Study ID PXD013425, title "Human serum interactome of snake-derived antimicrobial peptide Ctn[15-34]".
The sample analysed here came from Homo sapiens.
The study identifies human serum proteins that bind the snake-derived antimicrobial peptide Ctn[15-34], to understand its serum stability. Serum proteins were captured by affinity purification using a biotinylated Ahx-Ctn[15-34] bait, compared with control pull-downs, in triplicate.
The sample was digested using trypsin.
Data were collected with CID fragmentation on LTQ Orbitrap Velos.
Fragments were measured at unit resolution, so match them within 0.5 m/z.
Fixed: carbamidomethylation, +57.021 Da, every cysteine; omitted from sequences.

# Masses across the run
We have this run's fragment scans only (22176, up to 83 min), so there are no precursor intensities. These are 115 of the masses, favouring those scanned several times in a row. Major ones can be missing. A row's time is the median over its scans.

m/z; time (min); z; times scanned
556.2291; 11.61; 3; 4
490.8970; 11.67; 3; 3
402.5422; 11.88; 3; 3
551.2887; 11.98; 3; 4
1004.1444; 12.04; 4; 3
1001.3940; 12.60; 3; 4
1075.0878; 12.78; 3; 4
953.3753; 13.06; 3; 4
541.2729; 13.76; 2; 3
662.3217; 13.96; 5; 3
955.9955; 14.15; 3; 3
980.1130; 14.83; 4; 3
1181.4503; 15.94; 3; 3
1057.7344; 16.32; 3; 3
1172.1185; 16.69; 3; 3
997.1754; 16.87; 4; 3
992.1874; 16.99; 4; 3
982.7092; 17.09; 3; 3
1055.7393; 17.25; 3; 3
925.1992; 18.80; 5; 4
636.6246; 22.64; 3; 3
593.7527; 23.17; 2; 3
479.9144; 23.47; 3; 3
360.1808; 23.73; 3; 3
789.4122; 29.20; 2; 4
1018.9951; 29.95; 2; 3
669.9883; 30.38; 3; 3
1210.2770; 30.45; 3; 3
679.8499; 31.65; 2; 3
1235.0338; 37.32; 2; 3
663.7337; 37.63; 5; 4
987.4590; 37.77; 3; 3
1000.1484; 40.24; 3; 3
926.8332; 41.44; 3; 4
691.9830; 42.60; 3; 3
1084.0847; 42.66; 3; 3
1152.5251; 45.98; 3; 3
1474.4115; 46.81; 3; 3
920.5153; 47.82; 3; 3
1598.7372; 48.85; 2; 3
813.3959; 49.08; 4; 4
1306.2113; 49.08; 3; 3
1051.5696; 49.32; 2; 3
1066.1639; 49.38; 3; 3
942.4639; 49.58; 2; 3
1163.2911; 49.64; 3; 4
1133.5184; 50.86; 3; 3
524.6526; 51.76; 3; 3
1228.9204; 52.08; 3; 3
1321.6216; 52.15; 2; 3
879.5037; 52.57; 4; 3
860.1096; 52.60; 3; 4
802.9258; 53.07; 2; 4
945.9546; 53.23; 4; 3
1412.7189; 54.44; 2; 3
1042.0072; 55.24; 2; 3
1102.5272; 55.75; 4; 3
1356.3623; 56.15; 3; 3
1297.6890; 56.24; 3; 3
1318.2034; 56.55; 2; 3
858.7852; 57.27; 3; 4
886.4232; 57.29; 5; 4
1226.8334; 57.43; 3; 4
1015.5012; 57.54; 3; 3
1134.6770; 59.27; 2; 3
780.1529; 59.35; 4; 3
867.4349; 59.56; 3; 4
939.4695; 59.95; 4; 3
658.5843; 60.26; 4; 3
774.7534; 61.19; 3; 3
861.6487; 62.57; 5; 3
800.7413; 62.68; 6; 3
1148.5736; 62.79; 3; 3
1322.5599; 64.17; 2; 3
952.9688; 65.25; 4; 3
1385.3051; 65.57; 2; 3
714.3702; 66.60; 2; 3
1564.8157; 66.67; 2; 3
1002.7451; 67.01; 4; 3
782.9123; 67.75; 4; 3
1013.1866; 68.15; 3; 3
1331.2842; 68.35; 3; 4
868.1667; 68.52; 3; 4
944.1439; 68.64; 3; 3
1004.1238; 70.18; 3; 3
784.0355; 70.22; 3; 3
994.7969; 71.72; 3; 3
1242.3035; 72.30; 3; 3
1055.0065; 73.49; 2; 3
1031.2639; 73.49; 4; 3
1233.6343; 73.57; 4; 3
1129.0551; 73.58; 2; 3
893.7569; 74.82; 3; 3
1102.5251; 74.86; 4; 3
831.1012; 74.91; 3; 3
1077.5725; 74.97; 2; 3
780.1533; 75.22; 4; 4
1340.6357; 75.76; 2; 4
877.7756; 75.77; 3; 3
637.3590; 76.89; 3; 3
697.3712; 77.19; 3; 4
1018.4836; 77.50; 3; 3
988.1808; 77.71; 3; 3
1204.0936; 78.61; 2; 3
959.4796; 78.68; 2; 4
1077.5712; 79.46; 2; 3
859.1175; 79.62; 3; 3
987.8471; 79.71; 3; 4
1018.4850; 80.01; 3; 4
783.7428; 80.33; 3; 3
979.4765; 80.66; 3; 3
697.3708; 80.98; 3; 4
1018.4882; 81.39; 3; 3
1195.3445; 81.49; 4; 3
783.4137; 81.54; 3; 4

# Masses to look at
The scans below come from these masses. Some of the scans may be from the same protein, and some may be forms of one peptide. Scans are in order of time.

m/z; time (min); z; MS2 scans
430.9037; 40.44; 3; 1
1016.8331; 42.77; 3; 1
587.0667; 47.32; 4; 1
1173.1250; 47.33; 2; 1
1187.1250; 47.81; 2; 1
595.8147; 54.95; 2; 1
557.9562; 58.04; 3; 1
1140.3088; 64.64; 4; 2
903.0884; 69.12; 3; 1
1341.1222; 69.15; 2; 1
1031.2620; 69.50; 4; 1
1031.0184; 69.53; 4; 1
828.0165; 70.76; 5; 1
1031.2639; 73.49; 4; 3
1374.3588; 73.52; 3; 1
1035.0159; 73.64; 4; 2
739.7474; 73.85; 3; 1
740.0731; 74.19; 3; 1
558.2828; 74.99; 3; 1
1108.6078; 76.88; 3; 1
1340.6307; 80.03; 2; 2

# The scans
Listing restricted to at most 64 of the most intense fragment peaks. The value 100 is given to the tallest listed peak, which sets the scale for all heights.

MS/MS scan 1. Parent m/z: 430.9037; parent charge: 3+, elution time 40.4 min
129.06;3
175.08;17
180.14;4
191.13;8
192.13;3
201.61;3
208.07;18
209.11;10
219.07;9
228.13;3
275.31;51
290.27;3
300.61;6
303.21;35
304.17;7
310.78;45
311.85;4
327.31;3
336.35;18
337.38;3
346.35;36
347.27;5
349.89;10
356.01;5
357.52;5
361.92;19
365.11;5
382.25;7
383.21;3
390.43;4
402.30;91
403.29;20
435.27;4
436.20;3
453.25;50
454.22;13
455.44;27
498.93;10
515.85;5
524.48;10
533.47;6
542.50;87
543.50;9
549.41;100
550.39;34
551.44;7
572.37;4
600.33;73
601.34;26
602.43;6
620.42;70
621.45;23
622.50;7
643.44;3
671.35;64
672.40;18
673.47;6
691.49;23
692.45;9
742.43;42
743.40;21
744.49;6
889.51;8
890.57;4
Top hit: QPS(-18.01)SAFAAFVKR
Confidence in the match: moderate, 70%
Runners-up: QPSS(-18.01)AFAAFVKR, very weak, 15%
Source protein: Complement C3 (C3, P01024)
Peak identities for the leading candidate: y1 at 175.08 | y2 at 303.21 | y3 at 402.30 | y4 at 549.41 | y4 2+ at 275.31 | y5 at 620.42 | y5 2+ at 310.78 | y6 at 691.49 | y6 2+ at 346.35 | y8 2+ at 455.44 | y9 2+ at 498.93 | y10 2+ at 533.47 | b4 at 382.25 | b5 at 453.25 | b6 at 600.33 | b7 at 671.35 | b7 2+ at 336.35 | b8 at 742.43 | b9 at 889.51 | y10-H2O 2+ at 524.48 | b2-H2O at 208.07 | b5-H2O at 435.27 | y3 iso1 at 403.29 | b5 iso1 at 454.22 | y4 iso1 at 550.39 | b6 iso1 at 601.34 | y5 iso1 at 621.45 | b7 iso1 at 672.40 | y6 iso1 at 692.45 | b8 iso1 at 743.40 | b9 iso1 at 890.57

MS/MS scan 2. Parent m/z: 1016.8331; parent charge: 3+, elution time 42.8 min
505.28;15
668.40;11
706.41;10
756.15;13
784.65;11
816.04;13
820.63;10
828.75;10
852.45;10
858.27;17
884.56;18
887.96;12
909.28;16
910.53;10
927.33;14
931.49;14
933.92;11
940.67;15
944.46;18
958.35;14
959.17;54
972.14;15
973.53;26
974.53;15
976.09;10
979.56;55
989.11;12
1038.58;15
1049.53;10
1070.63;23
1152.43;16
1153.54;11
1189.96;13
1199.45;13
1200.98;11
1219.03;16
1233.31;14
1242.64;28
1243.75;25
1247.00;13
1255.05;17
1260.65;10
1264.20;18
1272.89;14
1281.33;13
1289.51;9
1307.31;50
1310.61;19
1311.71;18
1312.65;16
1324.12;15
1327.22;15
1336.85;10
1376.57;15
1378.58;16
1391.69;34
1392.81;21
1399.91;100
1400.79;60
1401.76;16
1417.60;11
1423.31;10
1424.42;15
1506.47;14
Top hit: IHWESASLLRSEETKENEGFTVTAEGK
Confidence in the match: strong, 90%
Runners-up: n/a
Source protein: Complement C3 (C3, P01024)
Peak identities: y5 at 505.28 | y8 at 852.45 | y9 at 909.28 | y10 at 1038.58 | y11 at 1152.43 | y12 at 1281.33 | y14 2+ at 756.15 | y25 2+ at 1399.91 | y26 3+ at 979.56 | b15 2+ at 884.56 | b18 2+ at 1070.63 | b22 2+ at 1272.89 | b25 2+ at 1423.31 | b12-H2O at 1391.69 | y15 2+ or b14 2+ at 820.63 | y11 iso1 at 1153.54 | b12-H2O iso1 at 1392.81

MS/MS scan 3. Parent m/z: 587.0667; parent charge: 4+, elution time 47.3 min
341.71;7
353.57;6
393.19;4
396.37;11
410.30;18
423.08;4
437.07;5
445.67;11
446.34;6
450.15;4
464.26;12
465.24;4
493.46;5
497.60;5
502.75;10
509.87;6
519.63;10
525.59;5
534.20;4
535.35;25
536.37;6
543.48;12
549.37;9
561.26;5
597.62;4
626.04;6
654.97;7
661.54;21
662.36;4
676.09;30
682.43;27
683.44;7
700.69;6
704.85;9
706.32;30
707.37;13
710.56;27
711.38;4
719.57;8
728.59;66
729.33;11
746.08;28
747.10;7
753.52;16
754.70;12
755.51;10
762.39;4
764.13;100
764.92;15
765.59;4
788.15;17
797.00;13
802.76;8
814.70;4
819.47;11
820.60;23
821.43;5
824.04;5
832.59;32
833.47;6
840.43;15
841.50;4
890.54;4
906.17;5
Top hit: KGYTQQLAFRQPSSAFAAFVK
Confidence in the match: very strong, 99%
Runners-up: n/a
Source protein: Complement C3 (C3, P01024)
Peak identities: y3 at 393.19 | y4 at 464.26 | y5 at 535.35 | y6 at 682.43 | y8 at 840.43 | y12 2+ at 654.97 | y13 2+ at 728.59 | y14 2+ at 764.13 | y15 2+ at 820.60 | b4 at 450.15 | b6 at 706.32 | b7 at 819.47 | b7 2+ at 410.30 | b8 at 890.54 | b9 2+ at 519.63 | b11 2+ at 661.54 | b14 2+ at 797.00 | b15 2+ at 832.59 | b16 2+ at 906.17 | b5-NH3 at 561.26 | b14-H2O 2+ at 788.15 | y7 or b13 2+ at 753.52 | y4 iso1 at 465.24 | y5 iso1 at 536.37 | y6 iso1 at 683.44 | b6 iso1 at 707.37 | y8 iso1 at 841.50

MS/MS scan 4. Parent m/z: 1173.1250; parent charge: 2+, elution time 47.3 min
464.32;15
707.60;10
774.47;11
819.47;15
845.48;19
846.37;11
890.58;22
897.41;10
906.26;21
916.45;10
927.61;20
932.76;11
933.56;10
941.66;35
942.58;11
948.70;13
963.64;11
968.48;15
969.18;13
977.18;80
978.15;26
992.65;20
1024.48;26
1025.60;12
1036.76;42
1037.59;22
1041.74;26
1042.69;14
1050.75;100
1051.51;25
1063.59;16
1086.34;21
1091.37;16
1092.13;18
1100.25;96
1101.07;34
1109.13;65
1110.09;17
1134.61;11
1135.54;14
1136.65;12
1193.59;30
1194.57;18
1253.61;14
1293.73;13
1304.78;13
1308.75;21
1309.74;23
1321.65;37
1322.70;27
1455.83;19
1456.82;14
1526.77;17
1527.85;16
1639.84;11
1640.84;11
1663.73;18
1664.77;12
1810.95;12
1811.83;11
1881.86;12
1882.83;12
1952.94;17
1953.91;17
The same neutral mass as scan 3, at another charge and at about the same time. The peaks in common include scan 3's b7, b8 and y4.
Top hit: KGYTQQLAFRQPSSAFAAFVK
Confidence in the match: very strong, 99%
Runners-up: n/a
Source protein: Complement C3 (C3, P01024)
Peak identities: y4 at 464.32 | y9 at 927.61 | y10 at 1024.48 | y12 at 1308.75 | y13 at 1455.83 | y14 at 1526.77 | y15 at 1639.84 | y17 2+ at 948.70 | y20 2+ at 1109.13 | b7 at 819.47 | b8 at 890.58 | b10 at 1193.59 | b11 at 1321.65 | b15 at 1663.73 | b16 at 1810.95 | b17 at 1881.86 | b17 2+ at 941.66 | b18 at 1952.94 | b18 2+ at 977.18 | b19 2+ at 1050.75 | y11-H2O at 1134.61 | y11-NH3 at 1135.54 | b11-NH3 at 1304.78 | b20 2+ or y20-H2O 2+ at 1100.25 | y10 iso1 at 1025.60 | y11-NH3 iso1 at 1136.65 | b10 iso1 at 1194.57 | b11 iso1 at 1322.70 | y13 iso1 at 1456.82 | y14 iso1 at 1527.85 | y15 iso1 at 1640.84 | b15 iso1 at 1664.77 | b16 iso1 at 1811.83 | b17 iso1 at 1882.83 | b18 iso1 at 1953.91

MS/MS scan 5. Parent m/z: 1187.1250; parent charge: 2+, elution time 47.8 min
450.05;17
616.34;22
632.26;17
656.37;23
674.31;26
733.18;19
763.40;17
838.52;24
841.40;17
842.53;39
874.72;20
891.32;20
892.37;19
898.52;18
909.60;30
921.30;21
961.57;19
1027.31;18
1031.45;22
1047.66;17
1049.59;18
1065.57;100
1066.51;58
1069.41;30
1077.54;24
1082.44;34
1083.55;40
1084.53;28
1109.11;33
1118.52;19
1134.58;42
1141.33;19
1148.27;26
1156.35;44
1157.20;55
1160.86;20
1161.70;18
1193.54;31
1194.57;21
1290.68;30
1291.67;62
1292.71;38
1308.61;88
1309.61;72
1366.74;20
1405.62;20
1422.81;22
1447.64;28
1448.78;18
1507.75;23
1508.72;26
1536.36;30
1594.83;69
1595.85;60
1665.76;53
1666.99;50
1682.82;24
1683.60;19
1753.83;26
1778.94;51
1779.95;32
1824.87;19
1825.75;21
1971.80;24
Top hit: GYTQQLAFRQPSSAFAAFVKR
Confidence in the match: very strong, 99%
Runners-up: n/a
Source protein: Complement C3 (C3, P01024)
Peak identities: y7 at 838.52 | y10 at 1083.55 | y12 at 1308.61 | y16 2+ at 898.52 | b4 at 450.05 | b9 at 1065.57 | b10 at 1193.54 | b11 at 1290.68 | b16 at 1753.83 | b17 at 1824.87 | b18 at 1971.80 | b6-NH3 at 674.31 | b8-H2O at 891.32 | b9-H2O at 1047.66 | b13-NH3 at 1447.64 | a14 at 1507.75 | y13 2+ or b13 2+ at 733.18 | y8 or b8 at 909.60 | b15 or y15 at 1682.82 | b9 iso1 at 1066.51 | y10 iso1 at 1084.53 | b10 iso1 at 1194.57 | y12 iso1 at 1309.61 | b13-NH3 iso1 at 1448.78 | b17 iso1 at 1825.75

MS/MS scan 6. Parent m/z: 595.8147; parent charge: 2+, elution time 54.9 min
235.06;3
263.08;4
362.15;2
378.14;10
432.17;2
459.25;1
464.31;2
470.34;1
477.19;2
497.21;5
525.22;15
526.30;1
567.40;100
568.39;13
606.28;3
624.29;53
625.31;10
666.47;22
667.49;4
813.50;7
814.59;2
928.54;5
Top hit: DFDFVPPVVR
Confidence in the match: very strong, 99%
Runners-up: n/a
Source protein: Complement C3 (C3, P01024)
Peak identities: y4 at 470.34 | y5 at 567.40 | y6 at 666.47 | y7 at 813.50 | y8 at 928.54 | b2 at 263.08 | b3 at 378.14 | b4 at 525.22 | b5 at 624.29 | b5-H2O at 606.28 | a2 at 235.06 | a4 at 497.21 | b4 iso1 at 526.30 | y5 iso1 at 568.39 | b5 iso1 at 625.31 | y6 iso1 at 667.49 | y7 iso1 at 814.59

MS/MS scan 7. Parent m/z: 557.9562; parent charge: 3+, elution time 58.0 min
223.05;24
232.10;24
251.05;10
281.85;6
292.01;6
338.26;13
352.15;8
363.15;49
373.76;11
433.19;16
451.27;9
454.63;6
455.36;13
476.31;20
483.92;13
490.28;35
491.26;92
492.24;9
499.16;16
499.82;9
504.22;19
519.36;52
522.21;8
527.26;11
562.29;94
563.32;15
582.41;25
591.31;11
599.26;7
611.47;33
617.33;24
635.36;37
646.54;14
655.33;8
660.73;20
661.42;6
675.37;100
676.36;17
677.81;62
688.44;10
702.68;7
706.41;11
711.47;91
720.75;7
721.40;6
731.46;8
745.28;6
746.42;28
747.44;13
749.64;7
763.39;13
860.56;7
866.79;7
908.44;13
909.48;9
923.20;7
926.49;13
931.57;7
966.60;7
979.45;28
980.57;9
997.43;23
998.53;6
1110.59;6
Top hit: SYTVAIAGYALAQMGR
Confidence in the match: very strong, 99%
Runners-up: n/a
Source protein: Complement C3 (C3, P01024)
Peak identities: y2 at 232.10 | y3 at 363.15 | y4 at 491.26 | y5 at 562.29 | y5 2+ at 281.85 | y6 at 675.37 | y6 2+ at 338.26 | y7 at 746.42 | y8 2+ at 455.36 | y9 at 966.60 | y9 2+ at 483.92 | y10 2+ at 519.36 | y12 2+ at 611.47 | y13 2+ at 660.73 | y14 2+ at 711.47 | b2 at 251.05 | b3 at 352.15 | b4 at 451.27 | b5 at 522.21 | b6 at 635.36 | b7 at 706.41 | b8 at 763.39 | b9 at 926.49 | b10 at 997.43 | b10 2+ at 499.16 | b11 at 1110.59 | b12 2+ at 591.31 | b13 2+ at 655.33 | b14 2+ at 720.75 | b15 2+ at 749.64 | b4-H2O at 433.19 | b5-H2O at 504.22 | b6-H2O at 617.33 | b7-H2O at 688.44 | b9-H2O at 908.44 | b10-H2O at 979.45 | b10-H2O 2+ at 490.28 | b12-H2O 2+ at 582.41 | b13-H2O 2+ at 646.54 | a2 at 223.05 | y4 iso1 at 492.24 | y5 iso1 at 563.32 | y6 iso1 at 676.36 | y7 iso1 at 747.44 | b10-H2O iso1 at 980.57 | b10 iso1 at 998.53

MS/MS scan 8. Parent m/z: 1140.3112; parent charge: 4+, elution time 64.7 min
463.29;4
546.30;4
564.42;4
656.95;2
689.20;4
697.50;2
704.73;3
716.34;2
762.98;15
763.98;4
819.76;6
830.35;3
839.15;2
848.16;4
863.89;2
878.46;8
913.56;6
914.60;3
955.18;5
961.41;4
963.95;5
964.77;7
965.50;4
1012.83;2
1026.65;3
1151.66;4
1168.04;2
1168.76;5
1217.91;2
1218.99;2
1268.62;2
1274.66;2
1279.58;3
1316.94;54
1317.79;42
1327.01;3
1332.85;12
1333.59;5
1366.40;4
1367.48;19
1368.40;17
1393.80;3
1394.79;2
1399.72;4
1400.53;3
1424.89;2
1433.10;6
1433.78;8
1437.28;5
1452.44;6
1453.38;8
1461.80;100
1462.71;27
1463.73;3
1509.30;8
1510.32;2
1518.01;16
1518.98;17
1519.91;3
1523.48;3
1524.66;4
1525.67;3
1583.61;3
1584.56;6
Top hit: HLIVTPSGCGEQNMIGMTPTVIAVHYLDETEQWEKFGLEK
Confidence in the match: strong, 90%
Runners-up: n/a
Source protein: Complement C3 (C3, P01024)
Peak identities: y20 2+ at 1217.91 | y22 2+ at 1316.94 | y22 3+ at 878.46 | y23 2+ at 1367.48 | y26 2+ at 1518.01 | b4 at 463.29 | b5 at 564.42 | b9 at 965.50 | b11 at 1151.66 | b12 at 1279.58 | b13 at 1393.80 | b14 at 1524.66 | b14 2+ at 762.98 | b5-H2O at 546.30 | b14 iso1 at 1525.67

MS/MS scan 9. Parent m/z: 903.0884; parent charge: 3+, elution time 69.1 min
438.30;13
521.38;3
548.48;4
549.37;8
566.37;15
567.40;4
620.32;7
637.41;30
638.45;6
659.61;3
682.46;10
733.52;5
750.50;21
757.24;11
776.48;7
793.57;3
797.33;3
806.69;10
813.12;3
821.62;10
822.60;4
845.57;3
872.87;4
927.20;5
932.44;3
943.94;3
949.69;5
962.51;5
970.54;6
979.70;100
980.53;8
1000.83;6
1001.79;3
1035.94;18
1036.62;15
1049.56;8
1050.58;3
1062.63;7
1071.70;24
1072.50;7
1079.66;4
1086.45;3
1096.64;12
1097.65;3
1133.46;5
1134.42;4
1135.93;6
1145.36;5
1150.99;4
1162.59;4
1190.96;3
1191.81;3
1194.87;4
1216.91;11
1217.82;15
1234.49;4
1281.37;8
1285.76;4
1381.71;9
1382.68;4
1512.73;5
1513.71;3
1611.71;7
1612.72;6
Top hit: YYGGGYGS(+27.99)TQATFMVFQALAQYQK
Confidence in the match: weak, 60%
Runners-up: YYGGGYGST(+27.99)QATFMVFQALAQYQK, very weak, 25%
Source protein: Complement C3 (C3, P01024)
Peak identities for the leading candidate: y3 at 438.30 | y4 at 566.37 | y5 at 637.41 | y6 at 750.50 | y7 at 821.62 | y8 at 949.69 | y9 at 1096.64 | y21 2+ at 1162.59 | b11 at 1133.46 | b12 at 1234.49 | b13 at 1381.71 | b14 at 1512.73 | b14 2+ at 757.24 | b15 at 1611.71 | b15 2+ at 806.69 | b17 2+ at 943.94 | b18 2+ at 979.70 | b19 2+ at 1035.94 | b20 2+ at 1071.70 | b22 2+ at 1216.91 | y6-NH3 at 733.52 | y9-NH3 at 1079.66 | b13-H2O 2+ at 682.46 | b18-H2O 2+ at 970.54 | y4 iso1 at 567.40 | y5 iso1 at 638.45 | y7 iso1 at 822.60 | y9 iso1 at 1097.65 | b11 iso1 at 1134.42 | b13 iso1 at 1382.68 | b14 iso1 at 1513.71 | b15 iso1 at 1612.72

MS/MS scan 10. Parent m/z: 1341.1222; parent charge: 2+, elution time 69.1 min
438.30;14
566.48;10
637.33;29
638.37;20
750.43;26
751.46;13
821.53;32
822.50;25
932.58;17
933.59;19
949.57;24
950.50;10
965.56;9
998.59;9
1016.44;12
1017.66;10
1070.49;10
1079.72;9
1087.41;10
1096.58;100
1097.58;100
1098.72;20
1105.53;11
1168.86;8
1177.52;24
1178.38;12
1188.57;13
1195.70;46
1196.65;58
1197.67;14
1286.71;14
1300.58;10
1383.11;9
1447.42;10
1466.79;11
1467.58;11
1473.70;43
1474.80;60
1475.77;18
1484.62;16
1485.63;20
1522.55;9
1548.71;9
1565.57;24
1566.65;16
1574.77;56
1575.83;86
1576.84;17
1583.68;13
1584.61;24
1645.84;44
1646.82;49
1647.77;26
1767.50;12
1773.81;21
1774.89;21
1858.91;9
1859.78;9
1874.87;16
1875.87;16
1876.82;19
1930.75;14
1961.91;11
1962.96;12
Top hit: YYGGGYGSTQATFMVFQ(+0.98)ALAQYQK with an M+1 precursor
Confidence in the match: strong, 85%
Runners-up: n/a
Source protein: Complement C3 (C3, P01024)
Peak identities: y3 at 438.30 | y5 at 637.33 | y6 at 750.43 | y7 at 821.53 | y8 at 950.50 | y9 at 1097.58 | y10 at 1196.65 | y12 at 1474.80 | y13 at 1575.83 | y14 at 1646.82 | y15 at 1774.89 | y17 at 1962.96 | y22 2+ at 1177.52 | b11 at 1105.53 | b14 at 1484.62 | b15 at 1583.68 | b18 at 1930.75 | y8-H2O at 932.58 | y16-NH3 at 1858.91 | b10-H2O at 1016.44 | b11-H2O at 1087.41 | b12-H2O at 1188.57 | y6 iso1 at 751.46 | y9 iso1 at 1098.72 | y10 iso1 at 1197.67 | y12 iso1 at 1475.77 | y13 iso1 at 1576.84 | y14 iso1 at 1647.77

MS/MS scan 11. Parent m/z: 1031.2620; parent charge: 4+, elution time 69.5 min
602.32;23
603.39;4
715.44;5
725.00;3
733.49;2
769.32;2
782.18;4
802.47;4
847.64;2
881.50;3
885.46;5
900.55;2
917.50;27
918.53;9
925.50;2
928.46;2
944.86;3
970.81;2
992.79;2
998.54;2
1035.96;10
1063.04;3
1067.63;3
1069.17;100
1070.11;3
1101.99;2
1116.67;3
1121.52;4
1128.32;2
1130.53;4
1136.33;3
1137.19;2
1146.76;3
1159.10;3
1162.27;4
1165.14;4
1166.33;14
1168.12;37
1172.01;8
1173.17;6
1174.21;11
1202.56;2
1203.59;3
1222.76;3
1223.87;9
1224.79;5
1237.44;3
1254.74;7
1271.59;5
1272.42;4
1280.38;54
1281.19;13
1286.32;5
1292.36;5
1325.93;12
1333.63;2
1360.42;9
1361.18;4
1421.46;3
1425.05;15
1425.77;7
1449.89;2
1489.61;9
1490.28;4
Top hit: NNNEKDMALTAFVLISLQEAKDICEEQ(+0.98)VN(+0.98)SLPGSITK
Confidence in the match: very weak, 15%
Runners-up: NNNEKDMALTAFVLISLQ(+0.98)EAKDICEEQVN(+0.98)SLPGSITK, very weak, 10%; NN(+0.98)NEKDMALTAFVLISLQ(+0.98)EAKDICEEQVNSLPGSITK, very weak, 10%; NNN(+0.98)EKDMALTAFVLISLQ(+0.98)EAKDICEEQVNSLPGSITK, very weak, 10%
Source protein: Complement C3 (C3, P01024), if the peptide is right
Peak identities for the leading candidate: y6 at 602.32 | y8 at 802.47 | y9 at 917.50 | b11 at 1202.56 | b21 2+ at 1166.33 | b22 2+ at 1223.87 | b23 2+ at 1280.38 | b24 2+ at 1360.42 | b25 2+ at 1425.05 | b26 2+ at 1489.61 | b31 3+ at 1174.21 | y10-H2O at 998.54 | b28 3+ or y29 3+ at 1069.17 | y6 iso1 at 603.39 | y9 iso1 at 918.53

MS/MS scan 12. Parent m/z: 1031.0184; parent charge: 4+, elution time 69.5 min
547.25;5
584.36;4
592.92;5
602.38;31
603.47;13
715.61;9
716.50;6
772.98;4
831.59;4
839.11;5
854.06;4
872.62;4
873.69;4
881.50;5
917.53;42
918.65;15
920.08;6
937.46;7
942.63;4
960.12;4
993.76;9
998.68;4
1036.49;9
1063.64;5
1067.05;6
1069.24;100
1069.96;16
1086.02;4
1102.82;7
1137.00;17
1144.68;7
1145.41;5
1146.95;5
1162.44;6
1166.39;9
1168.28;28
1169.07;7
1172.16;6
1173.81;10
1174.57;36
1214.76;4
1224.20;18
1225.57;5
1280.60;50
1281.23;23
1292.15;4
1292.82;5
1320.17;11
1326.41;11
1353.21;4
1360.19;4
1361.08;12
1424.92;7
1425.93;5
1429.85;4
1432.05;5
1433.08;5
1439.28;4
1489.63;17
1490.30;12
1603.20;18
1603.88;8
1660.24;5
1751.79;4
Top hit: NNNEKDMALTAFVLISLQEAKDICEEQVN(+0.98)SLPGSITK
Confidence in the match: weak, 55%
Runners-up: NNNEKDMALTAFVLISLQEAKDICEEQ(+0.98)VNSLPGSITK, very weak, 10%; NNNEKDMALTAFVLISLQ(+0.98)EAKDICEEQVNSLPGSITK, very weak, 10%
Source protein: Complement C3 (C3, P01024), if the peptide is right
Peak identities for the leading candidate: y6 at 602.38 | y7 at 715.61 | y11 at 1144.68 | y17 2+ at 960.12 | b16 2+ at 881.50 | b21 2+ at 1166.39 | b24 2+ at 1360.19 | b25 2+ at 1424.92 | b26 2+ at 1489.63 | y6-H2O at 584.36 | y10-H2O at 998.68 | y9 or b8 at 917.53 | y29 3+ or b28 3+ at 1069.24 | b23 2+ or y23 2+ at 1280.60 | y29 2+ or b28 2+ at 1603.20 | y6 iso1 at 603.47

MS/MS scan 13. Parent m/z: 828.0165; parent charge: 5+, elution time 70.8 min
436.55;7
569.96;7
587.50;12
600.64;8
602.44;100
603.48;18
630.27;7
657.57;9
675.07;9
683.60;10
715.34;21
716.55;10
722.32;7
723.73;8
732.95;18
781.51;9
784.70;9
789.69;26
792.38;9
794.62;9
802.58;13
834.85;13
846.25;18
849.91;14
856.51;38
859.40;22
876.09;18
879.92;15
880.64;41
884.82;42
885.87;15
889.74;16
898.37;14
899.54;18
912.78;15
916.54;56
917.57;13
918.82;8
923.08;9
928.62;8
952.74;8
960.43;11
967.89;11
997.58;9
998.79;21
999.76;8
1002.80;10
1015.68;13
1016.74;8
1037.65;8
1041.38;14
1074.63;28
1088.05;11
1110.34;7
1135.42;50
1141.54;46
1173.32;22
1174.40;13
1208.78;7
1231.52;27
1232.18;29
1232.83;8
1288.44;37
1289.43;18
Top hit: NNNEKDM(+15.99)ALTAFVLISLQEAKDICEEQVNSLPGSITK
Confidence in the match: very strong, 99%
Runners-up: n/a
Source protein: Complement C3 (C3, P01024)
Peak identities: y6 at 602.44 | y8 at 802.58 | y9 at 916.54 | y10 at 1015.68 | b12 2+ at 683.60 | b13 2+ at 732.95 | b14 2+ at 789.69 | b15 2+ at 846.25 | b16 2+ at 889.74 | b19 2+ at 1074.63 | b20 2+ at 1110.34 | b22 2+ at 1231.52 | b23 2+ at 1288.44 | b23 3+ at 859.40 | b24 3+ at 912.78 | y9-NH3 at 899.54 | b6 or y7 at 715.34 | y10-H2O or y27 3+ at 997.58 | y31 3+ or b30 3+ at 1141.54 | y6 iso1 at 603.48 | y9 iso1 at 917.57 | y10 iso1 at 1016.74

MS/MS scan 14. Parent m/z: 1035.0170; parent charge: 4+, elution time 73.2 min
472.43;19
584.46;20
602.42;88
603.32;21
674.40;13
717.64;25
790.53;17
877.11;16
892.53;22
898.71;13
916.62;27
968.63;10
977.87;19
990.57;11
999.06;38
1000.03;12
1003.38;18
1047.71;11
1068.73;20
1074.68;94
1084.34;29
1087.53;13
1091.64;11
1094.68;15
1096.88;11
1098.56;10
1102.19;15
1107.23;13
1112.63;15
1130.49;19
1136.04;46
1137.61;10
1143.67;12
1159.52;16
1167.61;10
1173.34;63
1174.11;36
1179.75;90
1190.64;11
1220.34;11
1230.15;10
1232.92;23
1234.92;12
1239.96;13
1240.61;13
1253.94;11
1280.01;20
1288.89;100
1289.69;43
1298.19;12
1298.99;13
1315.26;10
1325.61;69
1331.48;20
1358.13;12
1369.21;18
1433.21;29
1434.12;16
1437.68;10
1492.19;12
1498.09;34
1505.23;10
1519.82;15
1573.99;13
Top hit: N(+0.98)NNEKDM(+15.99)ALTAFVLISLQEAKDICEEQVNSLPGSITK
Confidence in the match: very weak, 30%
Runners-up: NN(+0.98)NEKDM(+15.99)ALTAFVLISLQEAKDICEEQVNSLPGSITK, very weak, 25%; NNN(+0.98)EKDM(+15.99)ALTAFVLISLQEAKDICEEQVNSLPGSITK, very weak, 20%; NNNEKDM(+15.99)ALTAFVLISLQEAKDICEEQVNSLPGSITK with an M+1 precursor, very weak, 5%
Source protein: Complement C3 (C3, P01024), if the peptide is right
Peak identities for the leading candidate: y6 at 602.42 | y9 at 916.62 | y11 at 1143.67 | b23 2+ at 1288.89 | b25 2+ at 1433.21 | b26 2+ at 1498.09 | b26 3+ at 999.06 | b10-H2O at 1130.49 | a13 at 1437.68 | y29 3+ or b28-H2O 3+ at 1068.73 | b28 3+ or b19 2+ at 1074.68 | y32 3+ or y21 2+ at 1179.75 | y6 iso1 at 603.32

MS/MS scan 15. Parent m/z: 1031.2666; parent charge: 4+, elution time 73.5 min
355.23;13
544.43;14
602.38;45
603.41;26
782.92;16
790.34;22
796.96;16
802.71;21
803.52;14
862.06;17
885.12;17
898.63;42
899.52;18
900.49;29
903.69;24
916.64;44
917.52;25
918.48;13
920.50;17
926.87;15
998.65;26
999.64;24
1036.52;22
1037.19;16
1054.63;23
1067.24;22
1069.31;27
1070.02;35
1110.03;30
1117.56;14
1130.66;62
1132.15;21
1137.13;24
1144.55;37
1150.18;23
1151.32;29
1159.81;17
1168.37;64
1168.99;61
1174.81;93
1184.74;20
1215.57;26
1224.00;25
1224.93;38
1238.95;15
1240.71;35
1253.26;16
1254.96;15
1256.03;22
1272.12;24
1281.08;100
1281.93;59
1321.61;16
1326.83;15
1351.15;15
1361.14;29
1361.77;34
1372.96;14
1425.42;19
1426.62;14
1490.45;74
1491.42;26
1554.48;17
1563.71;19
Top hit: N(+0.98)NNEKDMALTAFVLISLQEAKDICEEQVNSLPGSITK with an M+1 precursor
Confidence in the match: very weak, 15%
Runners-up: N(+0.98)NNEKDMALTAFVLISLQ(+0.98)EAKDICEEQVNSLPGSITK, very weak, 5%; NN(+0.98)NEKDMALTAFVLISLQ(+0.98)EAKDICEEQVNSLPGSITK, very weak, 5%; NNN(+0.98)EKDMALTAFVLISLQ(+0.98)EAKDICEEQVNSLPGSITK, very weak, 5%
Source protein: Complement C3 (C3, P01024), if the peptide is right
Peak identities for the leading candidate: y6 at 602.38 | y8 at 802.71 | y9 at 916.64 | b19 2+ at 1067.24 | b23 2+ at 1281.08 | b24 2+ at 1361.14 | b25 2+ at 1425.42 | y10-NH3 at 998.65 | y22 2+ or b22 2+ at 1224.00 | y8 iso1 at 803.52 | y9 iso1 at 917.52

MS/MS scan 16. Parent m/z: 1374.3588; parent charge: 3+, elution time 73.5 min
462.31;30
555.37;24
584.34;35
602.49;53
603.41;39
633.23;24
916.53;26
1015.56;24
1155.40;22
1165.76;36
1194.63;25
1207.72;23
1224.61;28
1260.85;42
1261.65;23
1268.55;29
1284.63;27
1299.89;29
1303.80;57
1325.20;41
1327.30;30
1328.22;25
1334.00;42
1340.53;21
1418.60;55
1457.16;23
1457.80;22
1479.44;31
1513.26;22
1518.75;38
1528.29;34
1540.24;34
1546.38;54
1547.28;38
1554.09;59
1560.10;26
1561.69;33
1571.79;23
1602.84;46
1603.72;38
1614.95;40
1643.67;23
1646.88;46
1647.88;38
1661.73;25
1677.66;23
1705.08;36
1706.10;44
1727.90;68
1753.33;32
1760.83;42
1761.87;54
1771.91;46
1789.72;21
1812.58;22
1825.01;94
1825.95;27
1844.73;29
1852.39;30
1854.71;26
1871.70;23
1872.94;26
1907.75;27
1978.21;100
Top hit: NNNEKDMALTAFVLISLQEAKDICEEQVNSLPGSITK with an M+1 precursor
Confidence in the match: very weak, 25%
Runners-up: NNNEKDMALTAFVLISLQ(+0.98)EAKDICEEQVNSLPGSITK, very weak, 10%
Source protein: Complement C3 (C3, P01024), if the peptide is right
Peak identities for the leading candidate: y6 at 602.49 | y9 at 916.53 | y10 at 1015.56 | y16 at 1789.72 | y32 2+ at 1760.83 | y33 2+ at 1825.01 | b16 at 1761.87 | b34-H2O 2+ at 1871.70 | y14 or b14 at 1561.69 | b28 2+ or y29 2+ at 1602.84

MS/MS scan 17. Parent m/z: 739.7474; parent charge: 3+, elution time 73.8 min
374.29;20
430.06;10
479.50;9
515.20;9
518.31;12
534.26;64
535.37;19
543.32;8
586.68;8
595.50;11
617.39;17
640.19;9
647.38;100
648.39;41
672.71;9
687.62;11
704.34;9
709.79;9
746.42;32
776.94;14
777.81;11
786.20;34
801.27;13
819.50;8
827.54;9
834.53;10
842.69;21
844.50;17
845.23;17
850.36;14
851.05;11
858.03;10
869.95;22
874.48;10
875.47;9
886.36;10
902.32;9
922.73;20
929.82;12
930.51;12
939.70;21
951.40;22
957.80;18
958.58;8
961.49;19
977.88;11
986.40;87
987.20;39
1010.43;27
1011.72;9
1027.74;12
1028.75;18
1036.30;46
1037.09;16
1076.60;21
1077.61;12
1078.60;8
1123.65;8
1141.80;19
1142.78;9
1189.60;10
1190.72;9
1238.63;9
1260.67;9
Top hit: VFSLAVNLIAIDSQVLCGAVK
Confidence in the match: very strong, 99%
Runners-up: n/a
Source protein: Complement C3 (C3, P01024)
Peak identities: y4 at 374.29 | y5 at 534.26 | y6 at 647.38 | y7 at 746.42 | y8 at 874.48 | y9 at 961.49 | y10 at 1076.60 | y11 at 1189.60 | y11 2+ at 595.50 | y12 at 1260.67 | y13 2+ at 687.62 | y15 2+ at 801.27 | y17 2+ at 886.36 | b5 at 518.31 | b6 at 617.39 | b8 at 844.50 | b11 at 1141.80 | b13 2+ at 672.71 | b15 2+ at 786.20 | b16 2+ at 842.69 | b17 2+ at 922.73 | b20 2+ at 1036.30 | b8-NH3 at 827.54 | b15-H2O 2+ at 776.94 | y19 2+ or b19 2+ at 986.40 | y5 iso1 at 535.37 | y6 iso1 at 648.39 | y10 iso1 at 1077.61 | b11 iso1 at 1142.78 | y11 iso1 at 1190.72

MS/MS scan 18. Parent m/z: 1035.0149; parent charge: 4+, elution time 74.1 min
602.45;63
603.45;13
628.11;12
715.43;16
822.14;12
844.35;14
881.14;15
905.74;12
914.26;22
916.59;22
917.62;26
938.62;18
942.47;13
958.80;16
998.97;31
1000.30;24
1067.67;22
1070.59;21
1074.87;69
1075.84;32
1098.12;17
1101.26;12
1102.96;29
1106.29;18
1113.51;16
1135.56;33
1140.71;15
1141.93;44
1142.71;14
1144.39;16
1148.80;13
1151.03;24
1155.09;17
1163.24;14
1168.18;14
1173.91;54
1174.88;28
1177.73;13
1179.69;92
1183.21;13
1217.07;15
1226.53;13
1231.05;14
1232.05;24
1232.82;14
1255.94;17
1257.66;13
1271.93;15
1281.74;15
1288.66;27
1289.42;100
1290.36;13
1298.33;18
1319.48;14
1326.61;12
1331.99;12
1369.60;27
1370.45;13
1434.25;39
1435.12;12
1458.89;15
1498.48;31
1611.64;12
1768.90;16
Top hit: N(+0.98)NNEKDM(+15.99)ALTAFVLISLQEAKDICEEQVNSLPGSITK
Confidence in the match: very weak, 25%
Runners-up: NN(+0.98)NEKDM(+15.99)ALTAFVLISLQEAKDICEEQVNSLPGSITK, very weak, 20%; NNN(+0.98)EKDM(+15.99)ALTAFVLISLQEAKDICEEQVNSLPGSITK, very weak, 20%
Source protein: Complement C3 (C3, P01024), if the peptide is right
Peak identities for the leading candidate: y6 at 602.45 | y7 at 715.43 | y9 at 916.59 | b22 2+ at 1232.05 | b23 2+ at 1288.66 | b26 3+ at 998.97 | b28 2+ at 1611.64 | b19 2+ or b28 3+ at 1074.87 | y6 iso1 at 603.45

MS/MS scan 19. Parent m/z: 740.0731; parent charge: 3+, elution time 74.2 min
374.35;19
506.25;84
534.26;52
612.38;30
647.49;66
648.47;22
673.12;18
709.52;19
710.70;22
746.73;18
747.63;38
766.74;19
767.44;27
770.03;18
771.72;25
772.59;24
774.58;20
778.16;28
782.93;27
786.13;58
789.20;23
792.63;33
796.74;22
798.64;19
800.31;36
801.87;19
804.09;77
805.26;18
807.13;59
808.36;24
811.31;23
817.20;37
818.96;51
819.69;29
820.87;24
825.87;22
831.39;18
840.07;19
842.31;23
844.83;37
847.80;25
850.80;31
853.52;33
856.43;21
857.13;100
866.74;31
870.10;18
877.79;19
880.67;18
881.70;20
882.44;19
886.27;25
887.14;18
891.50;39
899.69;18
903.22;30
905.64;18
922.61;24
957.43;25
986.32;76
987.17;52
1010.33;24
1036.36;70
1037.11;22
Relative to scan 17, this peptide measures about 0.98 Da heavier. Shared peaks include that scan's y4, y5 and y6.
Top hit: VFSLAVNLIAIDSQ(+0.98)VLCGAVK
Confidence in the match: weak, 55%
Runners-up: VFSLAVNLIAIDSQVLCGAVK with an M+1 precursor, very weak, 20%; VFSLAVN(+0.98)LIAIDSQVLCGAVK, very weak, 10%
Source protein: Complement C3 (C3, P01024)
Peak identities for the leading candidate: y4 at 374.35 | y5 at 534.26 | y6 at 647.49 | y15 2+ at 801.87 | y6 iso1 at 648.47

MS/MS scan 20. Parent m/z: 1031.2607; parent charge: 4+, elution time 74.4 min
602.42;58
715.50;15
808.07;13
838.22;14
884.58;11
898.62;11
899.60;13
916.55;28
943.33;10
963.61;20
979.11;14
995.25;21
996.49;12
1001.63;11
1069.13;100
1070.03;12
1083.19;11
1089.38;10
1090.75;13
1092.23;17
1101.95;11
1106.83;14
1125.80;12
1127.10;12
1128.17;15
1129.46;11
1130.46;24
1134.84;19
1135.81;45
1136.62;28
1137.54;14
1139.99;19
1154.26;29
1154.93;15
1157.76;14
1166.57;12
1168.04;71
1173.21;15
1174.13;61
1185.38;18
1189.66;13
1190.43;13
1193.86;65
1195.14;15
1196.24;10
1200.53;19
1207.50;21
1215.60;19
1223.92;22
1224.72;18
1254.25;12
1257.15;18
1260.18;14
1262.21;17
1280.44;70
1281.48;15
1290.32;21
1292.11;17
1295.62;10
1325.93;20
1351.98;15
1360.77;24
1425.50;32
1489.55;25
Top hit: N(+0.98)NNEKDMALTAFVLISLQEAKDICEEQ(+0.98)VNSLPGSITK
Confidence in the match: very weak, 15%
Runners-up: N(+0.98)NNEKDMALTAFVLISLQ(+0.98)EAKDICEEQVNSLPGSITK, very weak, 10%; N(+0.98)N(+0.98)NEKDMALTAFVLISLQEAKDICEEQVNSLPGSITK, very weak, 10%; NN(+0.98)NEKDMALTAFVLISLQEAKDICEEQ(+0.98)VNSLPGSITK, very weak, 10%
Source protein: Complement C3 (C3, P01024), if the peptide is right
Peak identities for the leading candidate: y6 at 602.42 | y7 at 715.50 | y9 at 916.55 | y29 3+ at 1069.13 | b21 2+ at 1166.57 | b24 2+ at 1360.77 | b25 2+ at 1425.50 | b21-H2O 2+ at 1157.76 | y23 2+ or b23 2+ at 1280.44

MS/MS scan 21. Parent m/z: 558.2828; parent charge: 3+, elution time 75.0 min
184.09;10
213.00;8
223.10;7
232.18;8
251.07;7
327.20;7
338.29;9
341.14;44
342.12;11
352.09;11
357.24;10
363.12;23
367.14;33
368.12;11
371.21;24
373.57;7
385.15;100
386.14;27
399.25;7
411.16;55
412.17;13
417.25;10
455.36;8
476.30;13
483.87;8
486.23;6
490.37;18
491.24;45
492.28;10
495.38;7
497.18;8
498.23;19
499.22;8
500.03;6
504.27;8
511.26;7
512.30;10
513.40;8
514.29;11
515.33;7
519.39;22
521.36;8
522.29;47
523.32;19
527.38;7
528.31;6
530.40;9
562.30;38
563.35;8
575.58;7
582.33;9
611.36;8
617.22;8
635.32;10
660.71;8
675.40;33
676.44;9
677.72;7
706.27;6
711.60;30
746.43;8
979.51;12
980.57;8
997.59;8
Top hit: SYTVAIAGYALAQMGR with an M+1 precursor
Confidence in the match: strong, 90%
Runners-up: n/a
Source protein: Complement C3 (C3, P01024)
Peak identities: y2 at 232.18 | y3 at 363.12 | y4 at 491.24 | y5 at 562.30 | y6 at 675.40 | y6 2+ at 338.29 | y7 at 746.43 | y9 2+ at 483.87 | y10 2+ at 519.39 | y12 2+ at 611.36 | y13 2+ at 660.71 | y14 2+ at 711.60 | b2 at 251.07 | b3 at 352.09 | b5 at 522.29 | b6 at 635.32 | b7 at 706.27 | b10 at 997.59 | b5-H2O at 504.27 | b10-H2O at 979.51 | b10-H2O 2+ at 490.37 | b12-H2O 2+ at 582.33 | a2 at 223.10 | y4 iso1 at 492.28 | b5 iso1 at 523.32 | y5 iso1 at 563.35 | y6 iso1 at 676.44 | b10-H2O iso1 at 980.57

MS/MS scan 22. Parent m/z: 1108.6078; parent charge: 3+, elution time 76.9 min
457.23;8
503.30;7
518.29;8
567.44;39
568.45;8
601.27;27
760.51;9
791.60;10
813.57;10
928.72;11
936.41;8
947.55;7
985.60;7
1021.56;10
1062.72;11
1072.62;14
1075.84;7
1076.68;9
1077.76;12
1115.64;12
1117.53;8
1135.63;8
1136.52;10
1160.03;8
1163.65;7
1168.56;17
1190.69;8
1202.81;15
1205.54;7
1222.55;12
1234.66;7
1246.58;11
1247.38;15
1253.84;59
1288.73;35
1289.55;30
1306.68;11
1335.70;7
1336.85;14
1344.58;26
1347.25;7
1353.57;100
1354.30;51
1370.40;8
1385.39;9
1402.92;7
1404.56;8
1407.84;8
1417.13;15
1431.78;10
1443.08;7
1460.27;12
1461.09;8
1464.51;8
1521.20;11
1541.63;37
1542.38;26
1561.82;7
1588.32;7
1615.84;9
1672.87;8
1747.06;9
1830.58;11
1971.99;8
Top hit: QLYNVEATSYALLALLQLKDFDFVPPVVR with an M+1 precursor
Confidence in the match: moderate, 80%
Runners-up: QLYN(+0.98)VEATSYALLALLQLKDFDFVPPVVR, very weak, 5%
Source protein: Complement C3 (C3, P01024)
Peak identities for the leading candidate: y5 at 567.44 | y7 at 813.57 | y8 at 928.72 | y9 at 1075.84 | y10 at 1190.69 | y12 at 1431.78 | y14 at 1672.87 | y17 2+ at 985.60 | y19 2+ at 1077.76 | y21 2+ at 1202.81 | y23 2+ at 1288.73 | y25 2+ at 1402.92 | y26 2+ at 1460.27 | y27 2+ at 1541.63 | y24-H2O 2+ at 1344.58 | b5-NH3 at 601.27 | b11-H2O at 1222.55 | b12-H2O at 1335.70 | b12-NH3 at 1336.85 | b14-H2O 2+ at 760.51 | b20-H2O 2+ at 1115.64 | y24 2+ or b12 at 1353.57 | y5 iso1 at 568.45

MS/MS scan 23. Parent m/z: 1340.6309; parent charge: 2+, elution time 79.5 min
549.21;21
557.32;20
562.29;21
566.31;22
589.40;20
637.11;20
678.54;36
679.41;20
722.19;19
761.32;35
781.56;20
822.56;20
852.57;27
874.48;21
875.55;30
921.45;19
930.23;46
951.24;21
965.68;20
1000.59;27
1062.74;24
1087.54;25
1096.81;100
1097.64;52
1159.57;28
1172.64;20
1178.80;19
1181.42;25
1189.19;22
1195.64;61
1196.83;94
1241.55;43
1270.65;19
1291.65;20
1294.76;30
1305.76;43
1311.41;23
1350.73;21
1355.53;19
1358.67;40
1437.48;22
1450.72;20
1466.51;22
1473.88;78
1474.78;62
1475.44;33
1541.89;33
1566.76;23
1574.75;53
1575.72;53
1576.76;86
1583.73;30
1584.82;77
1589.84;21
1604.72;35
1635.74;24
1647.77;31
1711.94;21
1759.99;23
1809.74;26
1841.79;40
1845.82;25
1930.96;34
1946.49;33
Top hit: YYGGGYGSTQATFMVFQALAQYQK with an M+1 precursor
Confidence in the match: moderate, 65%
Runners-up: YYGGGYGSTQATFMVFQ(+0.98)ALAQYQK, very weak, 15%
Source protein: Complement C3 (C3, P01024), if the peptide is right
Peak identities for the leading candidate: y4 at 566.31 | y9 at 1096.81 | y10 at 1195.64 | y12 at 1473.88 | y13 at 1574.75 | b15 at 1583.73 | y4-NH3 at 549.21 | b11-H2O at 1087.54 | b14-H2O at 1466.51 | b15-NH3 at 1566.76 | y9 iso1 at 1097.64 | y12 iso1 at 1474.78 | y13 iso1 at 1575.72

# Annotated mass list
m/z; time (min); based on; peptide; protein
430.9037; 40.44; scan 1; QPS(-18.01)SAFAAFVKR (site uncertain); C3
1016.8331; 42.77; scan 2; IHWESASLLRSEETKENEGFTVTAEGK; C3
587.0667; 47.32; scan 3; KGYTQQLAFRQPSSAFAAFVK; C3
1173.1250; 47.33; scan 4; KGYTQQLAFRQPSSAFAAFVK; C3
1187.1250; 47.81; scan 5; GYTQQLAFRQPSSAFAAFVKR; C3
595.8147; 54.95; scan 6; DFDFVPPVVR; C3
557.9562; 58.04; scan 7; SYTVAIAGYALAQMGR; C3
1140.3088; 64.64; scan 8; HLIVTPSGCGEQNMIGMTPTVIAVHYLDETEQWEKFGLEK; C3
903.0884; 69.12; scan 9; YYGGGYGS(+27.99)TQATFMVFQALAQYQK (site uncertain); C3
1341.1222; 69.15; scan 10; YYGGGYGSTQATFMVFQ(+0.98)ALAQYQK with an M+1 precursor; C3
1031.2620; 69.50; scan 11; NNNEKDMALTAFVLISLQEAKDICEEQ(+0.98)VN(+0.98)SLPGSITK (only a guess); C3, if the peptide is right
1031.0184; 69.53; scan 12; NNNEKDMALTAFVLISLQEAKDICEEQVN(+0.98)SLPGSITK (uncertain); C3, if the peptide is right
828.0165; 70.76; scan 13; NNNEKDM(+15.99)ALTAFVLISLQEAKDICEEQVNSLPGSITK; C3
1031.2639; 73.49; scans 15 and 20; N(+0.98)NNEKDMALTAFVLISLQEAKDICEEQVNSLPGSITK with an M+1 precursor (only a guess); C3, if the peptide is right
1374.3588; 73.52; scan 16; NNNEKDMALTAFVLISLQEAKDICEEQVNSLPGSITK with an M+1 precursor (only a guess); C3, if the peptide is right
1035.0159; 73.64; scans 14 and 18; N(+0.98)NNEKDM(+15.99)ALTAFVLISLQEAKDICEEQVNSLPGSITK (only a guess); C3, if the peptide is right
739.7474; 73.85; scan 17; VFSLAVNLIAIDSQVLCGAVK; C3
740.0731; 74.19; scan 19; VFSLAVNLIAIDSQ(+0.98)VLCGAVK (modification uncertain); C3
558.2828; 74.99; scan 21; SYTVAIAGYALAQMGR with an M+1 precursor; C3
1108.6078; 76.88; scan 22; QLYNVEATSYALLALLQLKDFDFVPPVVR with an M+1 precursor (modification uncertain); C3
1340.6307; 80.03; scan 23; YYGGGYGSTQATFMVFQALAQYQK with an M+1 precursor (uncertain); C3, if the peptide is right

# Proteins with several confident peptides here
- Scans 1, 2, 3, 4, 5, 6, 7, 8, 9, 10, 13, 17, 19, 21 and 22: 11 peptides of Complement C3 (C3, P01024). These scans cover residues 1002-1041, 1051-1072, 1085-1105, 1135-1171, 1186-1201, 1226-1254, 1261-1284 and 1311-1337 of its 1663 residues. Scans 11, 12, 14, 15, 16, 18, 20 and 23 may belong here too.